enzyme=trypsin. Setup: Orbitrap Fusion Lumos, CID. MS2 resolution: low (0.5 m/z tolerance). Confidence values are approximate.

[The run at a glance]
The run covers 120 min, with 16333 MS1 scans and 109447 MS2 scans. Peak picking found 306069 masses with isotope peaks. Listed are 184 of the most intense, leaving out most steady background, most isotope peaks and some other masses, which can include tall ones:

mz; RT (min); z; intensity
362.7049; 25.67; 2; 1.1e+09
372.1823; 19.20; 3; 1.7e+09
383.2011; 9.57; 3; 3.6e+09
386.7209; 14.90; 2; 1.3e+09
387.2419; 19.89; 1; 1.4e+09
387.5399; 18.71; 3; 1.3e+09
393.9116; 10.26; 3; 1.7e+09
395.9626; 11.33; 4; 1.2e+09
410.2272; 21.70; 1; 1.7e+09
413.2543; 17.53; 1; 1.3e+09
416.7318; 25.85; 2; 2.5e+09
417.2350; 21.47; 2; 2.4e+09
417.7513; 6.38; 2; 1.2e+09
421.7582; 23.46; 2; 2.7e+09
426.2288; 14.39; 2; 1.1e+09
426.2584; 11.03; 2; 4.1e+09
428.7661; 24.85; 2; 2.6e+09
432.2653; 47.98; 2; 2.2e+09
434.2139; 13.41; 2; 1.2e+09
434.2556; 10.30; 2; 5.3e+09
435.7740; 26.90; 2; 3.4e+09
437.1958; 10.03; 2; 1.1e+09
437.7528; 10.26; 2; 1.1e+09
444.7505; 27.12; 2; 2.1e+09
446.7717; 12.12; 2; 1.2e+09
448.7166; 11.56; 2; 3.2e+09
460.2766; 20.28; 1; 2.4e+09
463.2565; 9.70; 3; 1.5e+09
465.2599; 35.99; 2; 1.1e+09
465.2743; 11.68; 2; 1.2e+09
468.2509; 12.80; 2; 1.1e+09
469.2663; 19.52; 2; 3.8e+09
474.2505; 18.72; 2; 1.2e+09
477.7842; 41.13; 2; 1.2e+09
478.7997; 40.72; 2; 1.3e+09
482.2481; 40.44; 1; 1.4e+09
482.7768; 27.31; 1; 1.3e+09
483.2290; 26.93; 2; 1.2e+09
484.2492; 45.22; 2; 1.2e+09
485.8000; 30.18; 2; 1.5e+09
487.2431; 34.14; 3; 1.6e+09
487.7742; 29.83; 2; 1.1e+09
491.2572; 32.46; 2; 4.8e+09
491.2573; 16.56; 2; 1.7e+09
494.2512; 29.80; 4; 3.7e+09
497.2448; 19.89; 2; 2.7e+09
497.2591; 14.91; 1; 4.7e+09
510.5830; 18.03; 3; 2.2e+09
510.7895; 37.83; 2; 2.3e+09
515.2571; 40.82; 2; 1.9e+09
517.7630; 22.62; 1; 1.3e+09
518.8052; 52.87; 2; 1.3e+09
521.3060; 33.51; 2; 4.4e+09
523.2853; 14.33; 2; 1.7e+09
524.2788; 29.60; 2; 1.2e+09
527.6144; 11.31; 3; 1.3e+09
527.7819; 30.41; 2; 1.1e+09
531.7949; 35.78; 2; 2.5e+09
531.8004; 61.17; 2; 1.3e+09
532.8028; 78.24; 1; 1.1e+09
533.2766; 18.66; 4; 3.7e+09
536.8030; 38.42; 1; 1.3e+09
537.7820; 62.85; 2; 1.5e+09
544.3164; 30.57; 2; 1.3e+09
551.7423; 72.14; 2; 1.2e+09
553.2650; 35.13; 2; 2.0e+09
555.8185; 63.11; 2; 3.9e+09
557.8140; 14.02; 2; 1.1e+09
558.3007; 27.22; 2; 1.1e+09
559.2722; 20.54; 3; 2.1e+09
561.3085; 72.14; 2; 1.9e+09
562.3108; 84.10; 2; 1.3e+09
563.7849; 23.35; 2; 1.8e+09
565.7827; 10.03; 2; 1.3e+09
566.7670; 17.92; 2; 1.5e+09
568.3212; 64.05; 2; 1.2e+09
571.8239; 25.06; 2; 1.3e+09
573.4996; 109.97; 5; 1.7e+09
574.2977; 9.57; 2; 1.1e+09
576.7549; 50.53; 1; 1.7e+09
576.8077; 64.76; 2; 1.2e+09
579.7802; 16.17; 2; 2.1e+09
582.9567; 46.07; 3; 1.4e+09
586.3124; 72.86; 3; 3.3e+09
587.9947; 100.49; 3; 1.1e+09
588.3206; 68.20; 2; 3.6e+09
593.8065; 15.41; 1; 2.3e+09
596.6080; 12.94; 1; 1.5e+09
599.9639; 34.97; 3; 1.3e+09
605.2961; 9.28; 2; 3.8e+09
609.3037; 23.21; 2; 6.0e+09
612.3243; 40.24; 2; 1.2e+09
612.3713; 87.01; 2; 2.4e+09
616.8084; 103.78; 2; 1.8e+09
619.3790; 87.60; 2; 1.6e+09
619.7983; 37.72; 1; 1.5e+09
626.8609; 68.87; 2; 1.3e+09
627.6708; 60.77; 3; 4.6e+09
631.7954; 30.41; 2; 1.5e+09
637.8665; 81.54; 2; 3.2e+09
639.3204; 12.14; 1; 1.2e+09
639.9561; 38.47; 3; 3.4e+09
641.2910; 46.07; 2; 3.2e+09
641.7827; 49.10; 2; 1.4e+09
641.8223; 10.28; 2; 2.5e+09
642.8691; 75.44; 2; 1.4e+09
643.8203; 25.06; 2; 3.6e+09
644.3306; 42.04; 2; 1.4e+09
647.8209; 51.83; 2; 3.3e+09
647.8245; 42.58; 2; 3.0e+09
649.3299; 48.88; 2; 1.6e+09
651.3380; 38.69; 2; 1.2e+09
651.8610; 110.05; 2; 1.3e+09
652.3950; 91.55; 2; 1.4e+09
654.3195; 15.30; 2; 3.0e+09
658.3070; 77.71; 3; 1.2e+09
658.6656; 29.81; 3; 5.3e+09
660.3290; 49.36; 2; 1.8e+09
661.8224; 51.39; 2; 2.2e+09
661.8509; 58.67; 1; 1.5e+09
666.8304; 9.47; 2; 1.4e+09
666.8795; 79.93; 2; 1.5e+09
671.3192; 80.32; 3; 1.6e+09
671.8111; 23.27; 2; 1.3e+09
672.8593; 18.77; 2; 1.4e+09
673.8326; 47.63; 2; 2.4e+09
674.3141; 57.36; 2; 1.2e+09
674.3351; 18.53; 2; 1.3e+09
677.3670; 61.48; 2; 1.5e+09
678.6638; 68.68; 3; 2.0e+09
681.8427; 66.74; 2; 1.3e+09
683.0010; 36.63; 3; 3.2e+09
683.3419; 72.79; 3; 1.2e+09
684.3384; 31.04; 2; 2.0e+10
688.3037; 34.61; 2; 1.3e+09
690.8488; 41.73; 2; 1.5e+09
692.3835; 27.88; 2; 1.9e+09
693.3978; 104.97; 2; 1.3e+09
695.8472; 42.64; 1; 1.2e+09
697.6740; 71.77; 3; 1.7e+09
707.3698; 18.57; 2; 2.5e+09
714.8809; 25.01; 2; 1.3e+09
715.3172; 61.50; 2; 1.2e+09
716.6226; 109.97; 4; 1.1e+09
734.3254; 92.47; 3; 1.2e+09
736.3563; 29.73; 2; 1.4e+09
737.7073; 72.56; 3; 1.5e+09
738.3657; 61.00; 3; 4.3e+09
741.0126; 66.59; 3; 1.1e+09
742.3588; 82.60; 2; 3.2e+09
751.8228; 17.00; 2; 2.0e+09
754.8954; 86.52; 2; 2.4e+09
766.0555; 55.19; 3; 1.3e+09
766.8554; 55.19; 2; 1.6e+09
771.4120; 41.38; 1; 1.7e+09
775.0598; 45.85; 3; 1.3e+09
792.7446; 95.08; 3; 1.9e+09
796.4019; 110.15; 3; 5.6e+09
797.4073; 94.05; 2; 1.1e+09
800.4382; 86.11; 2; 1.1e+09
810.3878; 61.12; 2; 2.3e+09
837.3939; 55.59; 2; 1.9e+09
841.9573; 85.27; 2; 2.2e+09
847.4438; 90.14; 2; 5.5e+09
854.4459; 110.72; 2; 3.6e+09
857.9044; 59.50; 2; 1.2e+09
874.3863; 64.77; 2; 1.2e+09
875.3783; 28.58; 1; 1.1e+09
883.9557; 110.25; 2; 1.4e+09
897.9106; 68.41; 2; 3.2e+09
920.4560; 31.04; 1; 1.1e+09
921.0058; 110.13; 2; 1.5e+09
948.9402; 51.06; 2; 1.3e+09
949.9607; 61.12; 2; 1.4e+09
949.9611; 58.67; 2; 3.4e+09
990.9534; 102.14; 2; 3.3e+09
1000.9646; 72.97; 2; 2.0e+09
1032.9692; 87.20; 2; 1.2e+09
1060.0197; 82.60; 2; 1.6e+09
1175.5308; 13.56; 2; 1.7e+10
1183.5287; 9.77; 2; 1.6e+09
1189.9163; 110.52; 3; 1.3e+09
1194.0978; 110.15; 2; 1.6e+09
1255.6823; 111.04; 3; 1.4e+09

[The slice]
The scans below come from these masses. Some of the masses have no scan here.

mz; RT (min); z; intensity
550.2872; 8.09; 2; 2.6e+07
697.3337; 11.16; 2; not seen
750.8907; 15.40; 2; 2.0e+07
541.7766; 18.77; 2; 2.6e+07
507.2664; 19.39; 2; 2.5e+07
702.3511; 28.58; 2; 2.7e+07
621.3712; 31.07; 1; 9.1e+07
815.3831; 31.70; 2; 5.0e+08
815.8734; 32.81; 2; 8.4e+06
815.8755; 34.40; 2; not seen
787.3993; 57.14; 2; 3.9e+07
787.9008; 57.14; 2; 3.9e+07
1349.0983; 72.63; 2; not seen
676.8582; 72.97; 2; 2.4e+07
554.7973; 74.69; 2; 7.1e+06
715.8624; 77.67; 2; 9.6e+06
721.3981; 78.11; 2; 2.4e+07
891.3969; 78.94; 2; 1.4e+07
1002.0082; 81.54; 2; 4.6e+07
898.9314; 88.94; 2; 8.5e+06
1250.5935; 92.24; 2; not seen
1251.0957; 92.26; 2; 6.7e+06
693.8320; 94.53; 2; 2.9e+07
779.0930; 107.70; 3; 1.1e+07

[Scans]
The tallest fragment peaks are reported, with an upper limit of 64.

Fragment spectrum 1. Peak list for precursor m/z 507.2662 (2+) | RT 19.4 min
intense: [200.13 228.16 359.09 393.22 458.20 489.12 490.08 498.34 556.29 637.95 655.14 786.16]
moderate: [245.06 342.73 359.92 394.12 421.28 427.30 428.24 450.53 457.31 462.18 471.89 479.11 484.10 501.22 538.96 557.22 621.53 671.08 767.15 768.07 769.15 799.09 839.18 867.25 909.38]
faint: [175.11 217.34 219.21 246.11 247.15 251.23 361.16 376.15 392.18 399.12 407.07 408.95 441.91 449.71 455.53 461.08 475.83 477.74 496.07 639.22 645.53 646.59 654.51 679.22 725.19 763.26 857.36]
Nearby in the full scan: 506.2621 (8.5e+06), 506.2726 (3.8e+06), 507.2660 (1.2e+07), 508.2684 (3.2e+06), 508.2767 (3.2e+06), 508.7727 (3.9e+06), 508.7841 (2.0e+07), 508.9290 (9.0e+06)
Fragment ions:
- y3, 359.09
- y4, 458.20
- y6, 671.08
- y7, 786.16
- y8^2+, 450.53
- b2, 228.16
- b5, 556.29
- b6, 655.14
- b8, 867.25
- y7-NH3, 769.15
- a2, 200.13
- parent-H2O^2+, 498.34
- y3 isotope, 359.92
Candidate sequences:
  NIDNVVPDK [0.99]

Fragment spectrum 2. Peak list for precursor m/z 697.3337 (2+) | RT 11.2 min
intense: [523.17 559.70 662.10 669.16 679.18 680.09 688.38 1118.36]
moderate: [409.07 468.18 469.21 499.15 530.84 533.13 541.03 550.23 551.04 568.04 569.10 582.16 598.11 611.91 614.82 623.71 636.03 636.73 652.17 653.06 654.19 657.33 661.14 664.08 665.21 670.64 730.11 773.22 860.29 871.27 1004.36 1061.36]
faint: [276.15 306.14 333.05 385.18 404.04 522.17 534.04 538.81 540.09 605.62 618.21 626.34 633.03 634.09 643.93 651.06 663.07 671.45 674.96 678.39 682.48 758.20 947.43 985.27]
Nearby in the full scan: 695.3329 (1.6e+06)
Fragment ions:
- y3, 409.07
- y4, 523.17
- y6, 773.22
- y7, 860.29
- y8, 947.43
- y9, 1004.36
- y10, 1061.36
- y11, 1118.36
- y11^2+, 559.70
- y12^2+, 623.71
- b3, 333.05
- b8, 758.20
- b9, 871.27
- b10, 985.27
- y5-H2O, 618.21
- y12-H2O^2+, 614.82
- parent-H2O^2+, 688.38
Candidate sequences:
  FQGGGSSHINSFR [0.99]

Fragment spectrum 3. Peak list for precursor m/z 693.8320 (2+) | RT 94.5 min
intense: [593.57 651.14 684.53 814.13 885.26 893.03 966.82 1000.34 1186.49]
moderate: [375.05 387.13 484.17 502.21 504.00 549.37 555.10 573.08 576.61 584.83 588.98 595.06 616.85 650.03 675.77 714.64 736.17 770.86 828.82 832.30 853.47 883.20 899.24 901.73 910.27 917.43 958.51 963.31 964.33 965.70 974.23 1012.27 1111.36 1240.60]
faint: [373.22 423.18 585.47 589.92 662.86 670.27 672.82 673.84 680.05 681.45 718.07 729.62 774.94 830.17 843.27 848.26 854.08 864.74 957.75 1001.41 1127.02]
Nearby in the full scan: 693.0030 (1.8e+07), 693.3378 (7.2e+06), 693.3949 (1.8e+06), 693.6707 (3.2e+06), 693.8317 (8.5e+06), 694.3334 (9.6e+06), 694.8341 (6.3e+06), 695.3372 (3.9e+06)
Fragment ions:
- y3, 375.05
- y4, 504.00
- y5, 651.14
- y6, 814.13
- y7, 885.26
- y8, 1000.34
- y9, 1186.49
- y9^2+, 593.57
- b3, 387.13
- b4, 502.21
- b5, 573.08
- b6, 736.17
- b7, 883.20
- b8, 1012.27
- b9, 1111.36
- b4-H2O, 484.17
- b5-H2O, 555.10
- parent-H2O^2+, 684.53
- y8 isotope, 1001.41
Candidate sequences:
  SLWDAYFEVEK [0.99]

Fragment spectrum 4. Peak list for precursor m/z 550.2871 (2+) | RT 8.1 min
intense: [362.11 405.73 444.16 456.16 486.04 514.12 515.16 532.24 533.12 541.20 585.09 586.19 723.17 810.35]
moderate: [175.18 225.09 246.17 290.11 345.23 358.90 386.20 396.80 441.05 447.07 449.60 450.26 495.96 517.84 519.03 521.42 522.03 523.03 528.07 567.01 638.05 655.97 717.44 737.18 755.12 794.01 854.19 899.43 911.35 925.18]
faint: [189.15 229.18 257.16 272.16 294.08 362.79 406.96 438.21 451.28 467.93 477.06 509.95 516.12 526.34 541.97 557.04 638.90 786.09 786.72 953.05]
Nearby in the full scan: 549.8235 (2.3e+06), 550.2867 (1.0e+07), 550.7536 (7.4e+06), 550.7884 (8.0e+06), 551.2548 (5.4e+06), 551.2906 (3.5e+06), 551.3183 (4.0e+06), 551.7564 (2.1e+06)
Fragment ions:
- y2, 246.17
- y3, 345.23
- y4, 444.16
- y5, 515.16
- y6, 586.19
- y7, 723.17
- y7^2+, 362.11
- y8, 810.35
- y8^2+, 405.73
- y9, 911.35
- y9^2+, 456.16
- b3, 290.11
- b5, 514.12
- b6, 585.09
- b7, 655.97
- b8, 755.12
- b9, 854.19
- b10, 925.18
- b4-H2O, 358.90
- b5-H2O, 495.96
- b6-H2O, 567.01
- b7-H2O, 638.05
- b8-H2O, 737.18
- a5, 486.04
- parent-H2O^2+, 541.20
- y5 isotope, 516.12
Candidate sequences:
  GMTSHAAVVAR [0.99]

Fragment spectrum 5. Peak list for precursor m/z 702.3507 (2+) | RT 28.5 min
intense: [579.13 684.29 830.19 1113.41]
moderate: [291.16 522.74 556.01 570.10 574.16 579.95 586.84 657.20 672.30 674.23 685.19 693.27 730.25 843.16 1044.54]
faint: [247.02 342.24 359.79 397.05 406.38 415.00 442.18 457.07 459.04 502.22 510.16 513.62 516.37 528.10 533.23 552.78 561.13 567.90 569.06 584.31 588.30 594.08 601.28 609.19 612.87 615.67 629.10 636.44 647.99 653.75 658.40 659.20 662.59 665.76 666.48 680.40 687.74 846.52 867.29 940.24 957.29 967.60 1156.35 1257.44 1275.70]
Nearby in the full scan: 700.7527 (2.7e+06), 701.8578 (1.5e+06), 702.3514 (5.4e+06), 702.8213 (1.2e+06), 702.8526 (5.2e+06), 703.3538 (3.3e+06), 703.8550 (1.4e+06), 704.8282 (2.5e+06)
Fragment ions:
- y3, 291.16
- y6, 574.16
- y7, 730.25
- y10, 1044.54
- y10^2+, 522.74
- y11^2+, 579.13
- b2, 247.02
- b5, 561.13
- b6, 674.23
- b7, 830.19
- b10, 1113.41
- b12, 1257.44
- y5-H2O, 459.04
- y11-H2O^2+, 570.10
- b6-NH3, 657.20
- parent-H2O^2+, 693.27
Candidate sequences:
  MDLSNLRPADGSK [0.99]

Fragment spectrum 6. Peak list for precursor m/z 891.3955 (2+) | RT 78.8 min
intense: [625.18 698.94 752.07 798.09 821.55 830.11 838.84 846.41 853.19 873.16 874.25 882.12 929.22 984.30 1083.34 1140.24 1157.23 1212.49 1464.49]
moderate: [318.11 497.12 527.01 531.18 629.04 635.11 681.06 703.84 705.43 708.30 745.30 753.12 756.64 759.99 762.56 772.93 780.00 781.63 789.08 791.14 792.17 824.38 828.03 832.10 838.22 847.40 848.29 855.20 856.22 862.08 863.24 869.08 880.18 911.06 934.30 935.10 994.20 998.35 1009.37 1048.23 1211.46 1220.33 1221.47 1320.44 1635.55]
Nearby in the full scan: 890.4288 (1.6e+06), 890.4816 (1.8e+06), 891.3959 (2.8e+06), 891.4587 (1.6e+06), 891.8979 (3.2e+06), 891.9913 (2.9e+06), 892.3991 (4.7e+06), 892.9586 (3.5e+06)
Fragment ions:
- y3, 318.11
- y6, 625.18
- y7, 853.19
- y8, 984.30
- y9, 1083.34
- y10, 1212.49
- b5, 698.94
- b6, 798.09
- b7, 929.22
- b8, 1157.23
- b11, 1464.49
- b13, 1635.55
- b5-H2O, 681.06
- b8-NH3, 1140.24
- parent-H2O^2+, 882.12
Candidate sequences:
  YDYQEVMC(nem)PPIGNK [0.99]

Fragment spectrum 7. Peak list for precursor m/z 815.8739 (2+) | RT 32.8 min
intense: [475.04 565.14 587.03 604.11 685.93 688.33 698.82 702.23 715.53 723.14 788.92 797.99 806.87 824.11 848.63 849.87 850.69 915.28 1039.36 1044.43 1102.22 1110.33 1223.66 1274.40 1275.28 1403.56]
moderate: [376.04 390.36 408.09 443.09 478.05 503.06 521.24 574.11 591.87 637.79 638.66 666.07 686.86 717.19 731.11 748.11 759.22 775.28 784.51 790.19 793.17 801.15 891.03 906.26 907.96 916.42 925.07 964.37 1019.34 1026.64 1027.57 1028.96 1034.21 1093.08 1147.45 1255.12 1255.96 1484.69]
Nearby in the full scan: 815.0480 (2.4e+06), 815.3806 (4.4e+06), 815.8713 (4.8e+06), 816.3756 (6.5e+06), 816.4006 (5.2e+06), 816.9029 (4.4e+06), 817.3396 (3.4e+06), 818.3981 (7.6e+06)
Fragment ions:
- y3, 376.04
- y4, 475.04
- y5, 604.11
- y6, 717.19
- y8, 915.28
- y9, 1044.43
- y11, 1274.40
- y11^2+, 637.79
- y12, 1403.56
- y12^2+, 702.23
- y13^2+, 759.22
- b5, 587.03
- y7-NH3, 801.15
- parent-H2O^2+, 806.87
- y8 isotope, 916.42
- y11 isotope, 1275.28
Candidate sequences:
  LNEN(deam)DEPTLEVNDK [0.90]

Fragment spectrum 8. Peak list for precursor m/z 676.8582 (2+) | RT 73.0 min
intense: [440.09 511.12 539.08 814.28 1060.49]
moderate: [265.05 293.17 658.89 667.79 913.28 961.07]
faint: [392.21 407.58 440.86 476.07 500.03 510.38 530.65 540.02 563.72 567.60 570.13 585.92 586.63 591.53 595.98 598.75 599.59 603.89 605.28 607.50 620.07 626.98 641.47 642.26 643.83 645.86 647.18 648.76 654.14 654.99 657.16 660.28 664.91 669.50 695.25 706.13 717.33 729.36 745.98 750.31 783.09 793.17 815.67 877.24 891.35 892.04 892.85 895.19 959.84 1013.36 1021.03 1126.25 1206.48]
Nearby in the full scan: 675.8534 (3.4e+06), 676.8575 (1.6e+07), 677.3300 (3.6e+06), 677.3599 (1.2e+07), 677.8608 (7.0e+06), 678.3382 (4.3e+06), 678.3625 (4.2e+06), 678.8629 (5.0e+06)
Fragment ions:
- y4, 476.07
- y7, 814.28
- y7^2+, 407.58
- y8, 913.28
- y9, 1060.49
- b2, 293.17
- b3, 440.09
- b4, 539.08
- a2, 265.05
- a4, 511.12
- parent-H2O^2+, 667.79
- b4 isotope, 540.02
Candidate sequences:
  YEFVPIQSIEK [0.99]

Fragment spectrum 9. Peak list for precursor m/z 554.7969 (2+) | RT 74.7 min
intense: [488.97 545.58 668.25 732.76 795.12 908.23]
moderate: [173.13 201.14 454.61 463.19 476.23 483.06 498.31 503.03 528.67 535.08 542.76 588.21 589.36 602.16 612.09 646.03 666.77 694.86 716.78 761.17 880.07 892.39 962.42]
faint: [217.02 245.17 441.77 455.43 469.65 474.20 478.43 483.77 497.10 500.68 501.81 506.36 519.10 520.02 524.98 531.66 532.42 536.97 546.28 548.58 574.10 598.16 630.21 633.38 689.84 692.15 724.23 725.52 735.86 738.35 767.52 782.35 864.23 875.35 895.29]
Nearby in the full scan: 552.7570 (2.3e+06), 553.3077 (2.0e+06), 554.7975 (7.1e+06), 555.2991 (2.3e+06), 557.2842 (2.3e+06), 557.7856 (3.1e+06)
Fragment ions:
- y4, 476.23
- y7, 761.17
- y8, 908.23
- y8^2+, 454.61
- b2, 201.14
- b4, 463.19
- b6, 633.38
- b8, 875.35
- b9, 962.42
- y2-NH3, 217.02
- a2, 173.13
- parent-H2O^2+, 545.58
Candidate sequences:
  SIFDGLEISK [0.98]

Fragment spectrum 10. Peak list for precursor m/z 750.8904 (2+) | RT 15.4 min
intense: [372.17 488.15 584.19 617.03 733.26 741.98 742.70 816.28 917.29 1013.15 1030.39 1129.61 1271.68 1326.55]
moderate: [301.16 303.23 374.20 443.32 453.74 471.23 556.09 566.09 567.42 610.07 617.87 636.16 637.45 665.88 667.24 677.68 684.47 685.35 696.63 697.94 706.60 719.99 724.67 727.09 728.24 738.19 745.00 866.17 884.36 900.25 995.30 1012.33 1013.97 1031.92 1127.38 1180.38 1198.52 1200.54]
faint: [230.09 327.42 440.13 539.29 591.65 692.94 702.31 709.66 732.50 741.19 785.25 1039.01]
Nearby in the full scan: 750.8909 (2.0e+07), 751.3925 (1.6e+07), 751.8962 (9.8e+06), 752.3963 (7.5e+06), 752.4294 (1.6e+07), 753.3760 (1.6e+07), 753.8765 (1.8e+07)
Fragment ions:
- y2, 303.23
- y3, 374.20
- y4, 488.15
- y5, 617.03
- y6, 745.00
- y7, 816.28
- y8, 917.29
- y9, 1030.39
- y10, 1129.61
- y11, 1200.54
- y12, 1271.68
- y12^2+, 636.16
- b2, 230.09
- b3, 301.16
- b4, 372.17
- b5, 471.23
- b6, 584.19
- b7, 685.35
- b9, 884.36
- b11, 1127.38
- b12, 1198.52
- b13, 1326.55
- y6-H2O, 727.09
- y8-NH3, 900.25
- y9-H2O, 1012.33
- b6-H2O, 566.09
- b7-H2O, 667.24
- b8-H2O, 738.19
- b9-H2O, 866.17
- b10-H2O, 995.30
- b12-H2O, 1180.38
- a5, 443.32
- y6-NH3 or a8, 728.24
- parent-H2O^2+, 741.98
- y5 isotope, 617.87
Candidate sequences:
  TQAAVLTAQENAQR [0.99]

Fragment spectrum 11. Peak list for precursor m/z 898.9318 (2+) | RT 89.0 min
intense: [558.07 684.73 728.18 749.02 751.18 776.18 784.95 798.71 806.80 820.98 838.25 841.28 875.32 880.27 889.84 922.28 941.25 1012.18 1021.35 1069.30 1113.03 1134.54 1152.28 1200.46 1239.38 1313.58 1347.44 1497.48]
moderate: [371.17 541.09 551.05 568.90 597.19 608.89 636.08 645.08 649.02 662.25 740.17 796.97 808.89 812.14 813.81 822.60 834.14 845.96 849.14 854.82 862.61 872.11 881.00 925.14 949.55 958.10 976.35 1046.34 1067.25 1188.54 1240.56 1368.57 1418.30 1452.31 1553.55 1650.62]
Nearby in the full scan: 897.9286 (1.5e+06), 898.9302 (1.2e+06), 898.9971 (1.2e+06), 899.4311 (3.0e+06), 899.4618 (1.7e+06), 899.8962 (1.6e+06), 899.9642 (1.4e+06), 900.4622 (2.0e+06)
Fragment ions:
- y5, 636.08
- y6, 751.18
- y7, 838.25
- y8, 925.14
- y9, 1012.18
- y10, 1069.30
- y11, 1200.46
- y12, 1313.58
- y14, 1497.48
- y14^2+, 749.02
- y15^2+, 798.71
- b4, 371.17
- b6, 597.19
- b7, 728.18
- b9, 872.11
- b11, 1046.34
- b13, 1347.44
- b16, 1650.62
- b10-H2O, 941.25
- parent-H2O^2+, 889.84
Candidate sequences:
  AEVAIIMGSSSDWATMK [0.99]

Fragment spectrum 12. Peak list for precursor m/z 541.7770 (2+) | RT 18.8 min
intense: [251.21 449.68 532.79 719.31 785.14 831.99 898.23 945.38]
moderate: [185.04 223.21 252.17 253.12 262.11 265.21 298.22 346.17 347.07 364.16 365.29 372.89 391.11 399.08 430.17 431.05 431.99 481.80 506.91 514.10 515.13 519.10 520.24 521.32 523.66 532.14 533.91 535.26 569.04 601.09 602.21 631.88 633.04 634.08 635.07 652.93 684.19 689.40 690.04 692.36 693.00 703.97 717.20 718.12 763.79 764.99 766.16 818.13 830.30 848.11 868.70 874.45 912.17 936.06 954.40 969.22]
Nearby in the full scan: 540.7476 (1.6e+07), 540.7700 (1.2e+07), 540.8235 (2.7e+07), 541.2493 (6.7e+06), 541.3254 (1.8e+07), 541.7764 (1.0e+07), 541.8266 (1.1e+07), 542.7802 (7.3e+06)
Fragment ions:
- y5, 569.04
- y6, 684.19
- y7, 785.14
- y8, 898.23
- y8^2+, 449.68
- b2, 185.04
- b3, 298.22
- b4, 399.08
- b5, 514.10
- b6, 601.09
- parent-H2O^2+, 532.79
Candidate sequences:
  AIITDSYSGR [0.98]

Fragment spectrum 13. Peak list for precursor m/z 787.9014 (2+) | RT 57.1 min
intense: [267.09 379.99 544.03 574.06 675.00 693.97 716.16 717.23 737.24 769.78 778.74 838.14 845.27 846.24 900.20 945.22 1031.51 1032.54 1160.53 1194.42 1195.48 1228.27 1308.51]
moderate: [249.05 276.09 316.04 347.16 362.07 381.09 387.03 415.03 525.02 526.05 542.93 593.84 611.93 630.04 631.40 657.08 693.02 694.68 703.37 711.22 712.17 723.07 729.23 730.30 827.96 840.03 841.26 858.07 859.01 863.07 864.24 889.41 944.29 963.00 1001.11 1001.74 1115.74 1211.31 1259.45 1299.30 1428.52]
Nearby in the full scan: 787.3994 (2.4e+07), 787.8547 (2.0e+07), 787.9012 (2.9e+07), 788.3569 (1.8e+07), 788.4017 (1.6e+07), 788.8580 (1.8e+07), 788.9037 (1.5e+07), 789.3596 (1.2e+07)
Fragment ions:
- y6, 716.16
- y7, 845.27
- y8, 944.29
- y9, 1031.51
- y10, 1194.42
- y12^2+, 723.07
- b2, 267.09
- b3, 379.99
- b4, 542.93
- b5, 630.04
- b6, 729.23
- b7, 858.07
- b2-H2O, 249.05
- b3-H2O, 362.07
- b4-H2O, 525.02
- b5-H2O, 611.93
- b6-H2O, 711.22
- b7-H2O, 840.03
- b6-H2O isotope, 712.17
- y9 isotope, 1032.54
Candidate sequences:
  EHIYSVEPMEVIK selected as M+1 [0.99]

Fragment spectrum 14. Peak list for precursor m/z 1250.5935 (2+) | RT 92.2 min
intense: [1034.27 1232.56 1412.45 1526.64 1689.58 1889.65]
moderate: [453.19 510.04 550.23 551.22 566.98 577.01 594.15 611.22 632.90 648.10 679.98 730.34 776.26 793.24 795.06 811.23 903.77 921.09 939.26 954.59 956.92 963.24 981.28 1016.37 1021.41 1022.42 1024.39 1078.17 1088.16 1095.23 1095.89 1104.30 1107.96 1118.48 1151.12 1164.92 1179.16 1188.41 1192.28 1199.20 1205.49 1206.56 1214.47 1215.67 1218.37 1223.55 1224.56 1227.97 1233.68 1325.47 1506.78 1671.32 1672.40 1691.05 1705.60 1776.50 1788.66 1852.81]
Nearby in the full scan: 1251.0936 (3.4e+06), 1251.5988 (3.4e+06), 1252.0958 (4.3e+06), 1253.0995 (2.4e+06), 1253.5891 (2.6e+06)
Fragment ions:
- y5, 577.01
- y6, 648.10
- y7, 795.06
- y9, 981.28
- y10, 1095.23
- y11, 1224.56
- y12, 1325.47
- y13, 1412.45
- y14, 1526.64
- y15, 1689.58
- y16, 1788.66
- y17, 1889.65
- y20^2+, 1107.96
- y21^2+, 1164.92
- b7, 611.22
- b9, 811.23
- b17, 1705.60
- b18, 1852.81
- y9-H2O, 963.24
- b7-NH3, 594.15
- b9-H2O, 793.24
Candidate sequences:
  GGGNVLITVYNSTENGEFADTDVK [0.99]

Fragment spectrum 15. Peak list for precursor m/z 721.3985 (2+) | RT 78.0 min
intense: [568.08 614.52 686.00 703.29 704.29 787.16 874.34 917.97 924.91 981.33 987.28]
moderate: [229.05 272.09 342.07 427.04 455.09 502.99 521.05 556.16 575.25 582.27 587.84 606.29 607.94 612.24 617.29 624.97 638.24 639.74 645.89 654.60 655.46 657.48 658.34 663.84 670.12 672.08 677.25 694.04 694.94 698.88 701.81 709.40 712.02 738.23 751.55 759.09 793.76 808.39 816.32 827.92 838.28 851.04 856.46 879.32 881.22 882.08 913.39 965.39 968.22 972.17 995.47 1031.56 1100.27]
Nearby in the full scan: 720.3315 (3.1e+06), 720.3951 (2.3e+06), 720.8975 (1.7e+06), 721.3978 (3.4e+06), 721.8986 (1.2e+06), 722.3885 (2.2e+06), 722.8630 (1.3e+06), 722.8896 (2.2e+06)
Fragment ions:
- y2, 272.09
- y6, 686.00
- y7, 787.16
- y8, 874.34
- y9, 987.28
- y10, 1100.27
- y12^2+, 663.84
- b2, 229.05
- b3, 342.07
- b4, 455.09
- b5, 568.08
- b7-H2O, 738.23
- a4, 427.04
- parent-H2O^2+, 712.02
Candidate sequences:
  DILIISTPTDTPR [0.99]

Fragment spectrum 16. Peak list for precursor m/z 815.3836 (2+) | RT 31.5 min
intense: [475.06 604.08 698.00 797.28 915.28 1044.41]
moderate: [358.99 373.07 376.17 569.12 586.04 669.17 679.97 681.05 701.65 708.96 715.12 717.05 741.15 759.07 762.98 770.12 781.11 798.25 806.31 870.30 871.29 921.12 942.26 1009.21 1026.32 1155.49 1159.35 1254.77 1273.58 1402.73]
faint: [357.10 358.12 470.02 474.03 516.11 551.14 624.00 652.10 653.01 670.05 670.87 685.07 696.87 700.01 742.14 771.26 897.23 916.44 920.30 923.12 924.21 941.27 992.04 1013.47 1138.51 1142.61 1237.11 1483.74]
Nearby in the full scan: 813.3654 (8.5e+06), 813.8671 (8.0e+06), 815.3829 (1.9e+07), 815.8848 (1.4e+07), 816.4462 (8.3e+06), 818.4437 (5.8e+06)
Compared with scan 7, this peptide measures about 0.98 Da lighter. Recurring here: that scan's y3, y4, y5, y6, y8, y9 and y13^2+.
Fragment ions:
- y3, 376.17
- y4, 475.06
- y5, 604.08
- y6, 717.05
- y8, 915.28
- y9, 1044.41
- y10, 1159.35
- y11, 1273.58
- y12, 1402.73
- y12^2+, 701.65
- y13^2+, 759.07
- b3, 357.10
- b5, 586.04
- b6, 715.12
- b9, 1026.32
- b10, 1155.49
- y3-NH3, 358.99
- y8-H2O, 897.23
- b5-NH3, 569.12
- b6-NH3, 698.00
- b9-NH3, 1009.21
- parent-H2O^2+, 806.31
- y8 isotope, 916.44
Candidate sequences:
  LNENDEPTLEVNDK [0.99]

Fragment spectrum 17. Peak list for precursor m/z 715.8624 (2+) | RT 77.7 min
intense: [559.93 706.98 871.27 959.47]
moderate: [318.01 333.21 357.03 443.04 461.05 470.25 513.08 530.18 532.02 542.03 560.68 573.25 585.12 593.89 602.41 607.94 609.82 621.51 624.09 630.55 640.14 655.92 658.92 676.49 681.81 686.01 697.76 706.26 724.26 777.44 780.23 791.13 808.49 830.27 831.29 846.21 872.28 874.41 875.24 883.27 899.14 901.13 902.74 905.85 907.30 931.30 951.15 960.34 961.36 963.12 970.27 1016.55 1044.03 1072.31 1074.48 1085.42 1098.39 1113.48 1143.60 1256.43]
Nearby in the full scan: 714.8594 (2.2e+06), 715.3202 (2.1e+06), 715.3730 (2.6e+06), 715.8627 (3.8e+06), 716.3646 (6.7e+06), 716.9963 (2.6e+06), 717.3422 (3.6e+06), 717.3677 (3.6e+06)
Fragment ions:
- y3, 333.21
- y4, 461.05
- y5, 532.02
- y7, 846.21
- y9, 1074.48
- y10^2+, 630.55
- b3, 357.03
- b4, 470.25
- b5, 585.12
- b7, 899.14
- b8, 970.27
- b9, 1098.39
- b11, 1256.43
- y4-H2O, 443.04
- a7, 871.27
- parent-H2O^2+, 706.98
Candidate sequences:
  GLWLDWQAQGTR [0.99]

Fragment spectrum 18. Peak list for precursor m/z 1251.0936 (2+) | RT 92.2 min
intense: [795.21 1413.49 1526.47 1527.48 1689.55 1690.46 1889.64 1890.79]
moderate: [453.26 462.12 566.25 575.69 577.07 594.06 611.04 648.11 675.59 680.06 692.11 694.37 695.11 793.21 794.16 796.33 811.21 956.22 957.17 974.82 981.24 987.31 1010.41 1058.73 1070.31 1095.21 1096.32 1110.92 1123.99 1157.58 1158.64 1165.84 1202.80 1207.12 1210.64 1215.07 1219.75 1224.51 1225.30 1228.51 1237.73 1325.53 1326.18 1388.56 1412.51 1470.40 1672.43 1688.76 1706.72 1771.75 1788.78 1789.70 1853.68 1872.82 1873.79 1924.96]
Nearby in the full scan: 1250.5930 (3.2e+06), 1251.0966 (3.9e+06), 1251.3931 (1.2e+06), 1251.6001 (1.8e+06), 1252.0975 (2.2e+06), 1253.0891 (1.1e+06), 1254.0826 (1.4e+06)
Relative to scan 14, this peptide measures about 1.00 Da heavier. The peaks in common include scan 14's b7, b9, y5, y6, y7 and y9.
Fragment ions:
- y4, 462.12
- y5, 577.07
- y6, 648.11
- y7, 795.21
- y9, 981.24
- y11, 1225.30
- y12, 1326.18
- y13, 1413.49
- y14, 1527.48
- y15, 1690.46
- y16, 1789.70
- y17, 1890.79
- y19^2+, 1058.73
- y21^2+, 1165.84
- b7, 611.04
- b9, 811.21
- b17, 1706.72
- b18, 1853.68
- y15-H2O, 1672.43
- y16-H2O, 1771.75
- b7-NH3, 594.06
- b8-H2O, 694.37
- b8-NH3, 695.11
- b9-H2O, 793.21
- b10-H2O, 956.22
- b11-H2O, 1070.31
- b12-H2O, 1157.58
- b14-NH3, 1388.56
- b17-H2O, 1688.76
- b17-NH3, 1689.55
Candidate sequences:
  GGGNVLITVYNSTEN(deam)GEFADTDVK [0.80]
  GGGNVLITVYN(deam)STENGEFADTDVK [0.05]

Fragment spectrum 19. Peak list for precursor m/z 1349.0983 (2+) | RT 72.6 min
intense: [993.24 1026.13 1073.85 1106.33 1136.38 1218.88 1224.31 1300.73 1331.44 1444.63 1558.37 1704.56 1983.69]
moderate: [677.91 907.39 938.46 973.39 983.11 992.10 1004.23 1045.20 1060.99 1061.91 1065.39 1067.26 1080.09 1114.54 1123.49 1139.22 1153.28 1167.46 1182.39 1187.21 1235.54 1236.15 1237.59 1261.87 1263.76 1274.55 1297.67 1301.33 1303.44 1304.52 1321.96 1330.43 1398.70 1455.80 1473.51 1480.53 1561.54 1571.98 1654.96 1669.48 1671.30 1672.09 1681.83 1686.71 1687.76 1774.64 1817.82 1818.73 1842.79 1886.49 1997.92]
Fragment ions:
- y8, 993.24
- y9, 1080.09
- y10, 1167.46
- y11, 1224.31
- y13, 1444.63
- y14, 1558.37
- y17, 1886.49
- y18, 1983.69
- y19^2+, 1073.85
- y20^2+, 1123.49
- y23^2+, 1261.87
- b10, 1026.13
- b11, 1139.22
- b14, 1473.51
- b17, 1704.56
Candidate sequences:
  SSGYGVYPSQLNGYGSSPPYSQMDR [0.99]

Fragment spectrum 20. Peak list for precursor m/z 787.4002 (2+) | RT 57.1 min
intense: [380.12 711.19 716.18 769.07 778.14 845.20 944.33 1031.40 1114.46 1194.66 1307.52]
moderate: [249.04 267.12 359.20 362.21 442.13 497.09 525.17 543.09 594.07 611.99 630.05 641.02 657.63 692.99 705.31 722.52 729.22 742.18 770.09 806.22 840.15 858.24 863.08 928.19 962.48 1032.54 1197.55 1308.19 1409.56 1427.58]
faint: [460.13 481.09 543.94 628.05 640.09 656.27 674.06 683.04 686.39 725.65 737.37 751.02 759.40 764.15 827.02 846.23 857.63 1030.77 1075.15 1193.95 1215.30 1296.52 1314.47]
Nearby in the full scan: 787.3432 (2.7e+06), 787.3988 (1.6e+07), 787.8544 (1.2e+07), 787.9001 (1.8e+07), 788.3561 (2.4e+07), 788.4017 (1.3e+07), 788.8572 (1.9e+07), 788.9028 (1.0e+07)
Fragment ions:
- y3, 359.20
- y6, 716.18
- y7, 845.20
- y8, 944.33
- y9, 1031.40
- y10, 1194.66
- y11, 1307.52
- b2, 267.12
- b3, 380.12
- b4, 543.09
- b5, 630.05
- b6, 729.22
- b7, 858.24
- b10, 1215.30
- b11, 1314.47
- b11^2+, 657.63
- b12, 1427.58
- b2-H2O, 249.04
- b4-H2O, 525.17
- b5-H2O, 611.99
- b6-H2O, 711.19
- b7-H2O, 840.15
- b11-H2O, 1296.52
- b12-H2O, 1409.56
- parent-H2O^2+, 778.14
- b4 isotope, 543.94
- y7 isotope, 846.23
- y9 isotope, 1032.54
Candidate sequences:
  EHIYSVEPMEVIK [0.99]

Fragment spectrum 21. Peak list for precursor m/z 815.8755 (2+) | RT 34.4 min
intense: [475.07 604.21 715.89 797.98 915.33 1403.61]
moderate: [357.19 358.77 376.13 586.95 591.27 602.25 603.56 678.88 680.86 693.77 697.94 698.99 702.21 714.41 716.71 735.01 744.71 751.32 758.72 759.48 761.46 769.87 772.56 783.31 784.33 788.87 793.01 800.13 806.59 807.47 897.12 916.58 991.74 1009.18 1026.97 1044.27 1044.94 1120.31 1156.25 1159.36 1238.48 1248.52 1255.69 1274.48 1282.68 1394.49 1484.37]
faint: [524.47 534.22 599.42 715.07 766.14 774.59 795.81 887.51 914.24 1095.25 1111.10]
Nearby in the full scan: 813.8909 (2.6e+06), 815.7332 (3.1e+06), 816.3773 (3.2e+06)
The same precursor as scan 7, but 2 min later. Recurring here: that scan's y4, y5, y8, y9, y11, y12, y12^2+ and y13^2+.
Fragment ions:
- y3, 376.13
- y4, 475.07
- y5, 604.21
- y8, 915.33
- y9, 1044.27
- y10, 1159.36
- y11, 1274.48
- y12, 1403.61
- y12^2+, 702.21
- y13^2+, 759.48
- b3, 357.19
- b5, 586.95
- b6, 715.89
- b8, 914.24
- b10, 1156.25
- b13, 1484.37
- y7-H2O, 800.13
- b6-H2O, 697.94
- b8-NH3, 897.12
- b9-H2O, 1009.18
- b11-NH3, 1238.48
- parent-H2O^2+, 806.59
- b6 isotope, 716.71
Candidate sequences:
  LNEN(deam)DEPTLEVNDK [0.98]

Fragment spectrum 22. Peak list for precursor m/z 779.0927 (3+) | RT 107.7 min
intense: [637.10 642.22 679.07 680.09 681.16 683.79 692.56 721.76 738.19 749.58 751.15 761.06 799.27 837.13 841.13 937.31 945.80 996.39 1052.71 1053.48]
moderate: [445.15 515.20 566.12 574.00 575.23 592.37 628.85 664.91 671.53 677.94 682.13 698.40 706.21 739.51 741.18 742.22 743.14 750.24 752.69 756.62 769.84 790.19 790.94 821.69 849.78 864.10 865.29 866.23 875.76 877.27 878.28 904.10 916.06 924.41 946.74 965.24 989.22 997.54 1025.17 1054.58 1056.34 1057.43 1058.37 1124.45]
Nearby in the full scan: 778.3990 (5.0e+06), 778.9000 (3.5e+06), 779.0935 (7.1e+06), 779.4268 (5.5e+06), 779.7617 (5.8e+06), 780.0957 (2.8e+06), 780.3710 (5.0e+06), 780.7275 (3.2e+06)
Fragment ions:
- y4, 566.12
- y5, 637.10
- y6, 738.19
- y7, 837.13
- y12^2+, 706.21
- y16^2+, 945.80
- y17^2+, 996.39
- b4, 445.15
- b8, 924.41
- b11^2+, 642.22
- b12^2+, 692.56
- b14^2+, 799.27
- b15^2+, 849.78
- b12-H2O^2+, 683.79
- y18^2+ or y9, 1052.71
Candidate sequences:
  TELTPLRIPYVTNVTAEYVR [0.99]

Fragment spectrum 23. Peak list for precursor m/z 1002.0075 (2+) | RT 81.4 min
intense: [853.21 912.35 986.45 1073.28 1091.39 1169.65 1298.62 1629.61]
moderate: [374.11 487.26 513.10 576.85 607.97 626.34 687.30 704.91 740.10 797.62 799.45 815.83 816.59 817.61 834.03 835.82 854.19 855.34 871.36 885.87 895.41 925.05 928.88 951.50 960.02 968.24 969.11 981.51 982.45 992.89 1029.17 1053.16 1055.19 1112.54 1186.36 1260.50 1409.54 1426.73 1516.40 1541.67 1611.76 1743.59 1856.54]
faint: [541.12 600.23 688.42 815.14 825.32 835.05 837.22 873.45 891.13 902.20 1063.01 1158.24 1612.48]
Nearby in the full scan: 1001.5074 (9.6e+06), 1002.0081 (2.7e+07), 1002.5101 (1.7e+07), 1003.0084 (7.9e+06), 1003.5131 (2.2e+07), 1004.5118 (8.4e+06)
Fragment ions:
- y3, 374.11
- y4, 487.26
- y5, 600.23
- y6, 687.30
- y7, 815.14
- y8, 912.35
- y10, 1112.54
- y11, 1169.65
- y12, 1298.62
- y13, 1426.73
- y14, 1541.67
- y16^2+, 885.87
- b7, 834.03
- b8, 891.13
- b10, 1091.39
- b14, 1516.40
- b15, 1629.61
- b16, 1743.59
- b17, 1856.54
- y8-NH3, 895.41
- y9-H2O, 981.51
- y13-NH3, 1409.54
- b9-H2O, 986.45
- b10-H2O, 1073.28
- b15-H2O, 1611.76
- b15-NH3, 1612.48
- b6 or y13-H2O^2+, 704.91
- parent-H2O^2+, 992.89
- y6 isotope, 688.42
- b7 isotope, 835.05
- y9-H2O isotope, 982.45
Candidate sequences:
  MTTQDQEGISPQSLINIK [0.99]

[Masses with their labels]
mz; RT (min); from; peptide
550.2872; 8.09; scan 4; GMTSHAAVVAR
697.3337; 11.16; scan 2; FQGGGSSHINSFR
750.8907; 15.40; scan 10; TQAAVLTAQENAQR
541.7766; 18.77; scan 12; AIITDSYSGR
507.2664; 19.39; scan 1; NIDNVVPDK
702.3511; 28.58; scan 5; MDLSNLRPADGSK
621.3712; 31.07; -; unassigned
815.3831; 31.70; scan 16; LNENDEPTLEVNDK
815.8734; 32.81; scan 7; LNEN(deam)DEPTLEVNDK
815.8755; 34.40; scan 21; LNEN(deam)DEPTLEVNDK
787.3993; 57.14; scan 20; EHIYSVEPMEVIK
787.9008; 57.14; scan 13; EHIYSVEPMEVIK selected as M+1
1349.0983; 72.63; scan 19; SSGYGVYPSQLNGYGSSPPYSQMDR
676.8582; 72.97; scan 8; YEFVPIQSIEK
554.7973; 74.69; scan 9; SIFDGLEISK
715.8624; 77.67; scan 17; GLWLDWQAQGTR
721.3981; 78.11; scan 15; DILIISTPTDTPR
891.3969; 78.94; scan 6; YDYQEVMC(nem)PPIGNK
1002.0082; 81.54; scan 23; MTTQDQEGISPQSLINIK
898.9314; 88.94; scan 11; AEVAIIMGSSSDWATMK
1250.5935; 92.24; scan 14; GGGNVLITVYNSTENGEFADTDVK
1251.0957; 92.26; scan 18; GGGNVLITVYNSTEN(deam)GEFADTDVK (uncertain)
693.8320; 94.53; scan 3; SLWDAYFEVEK
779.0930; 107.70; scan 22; TELTPLRIPYVTNVTAEYVR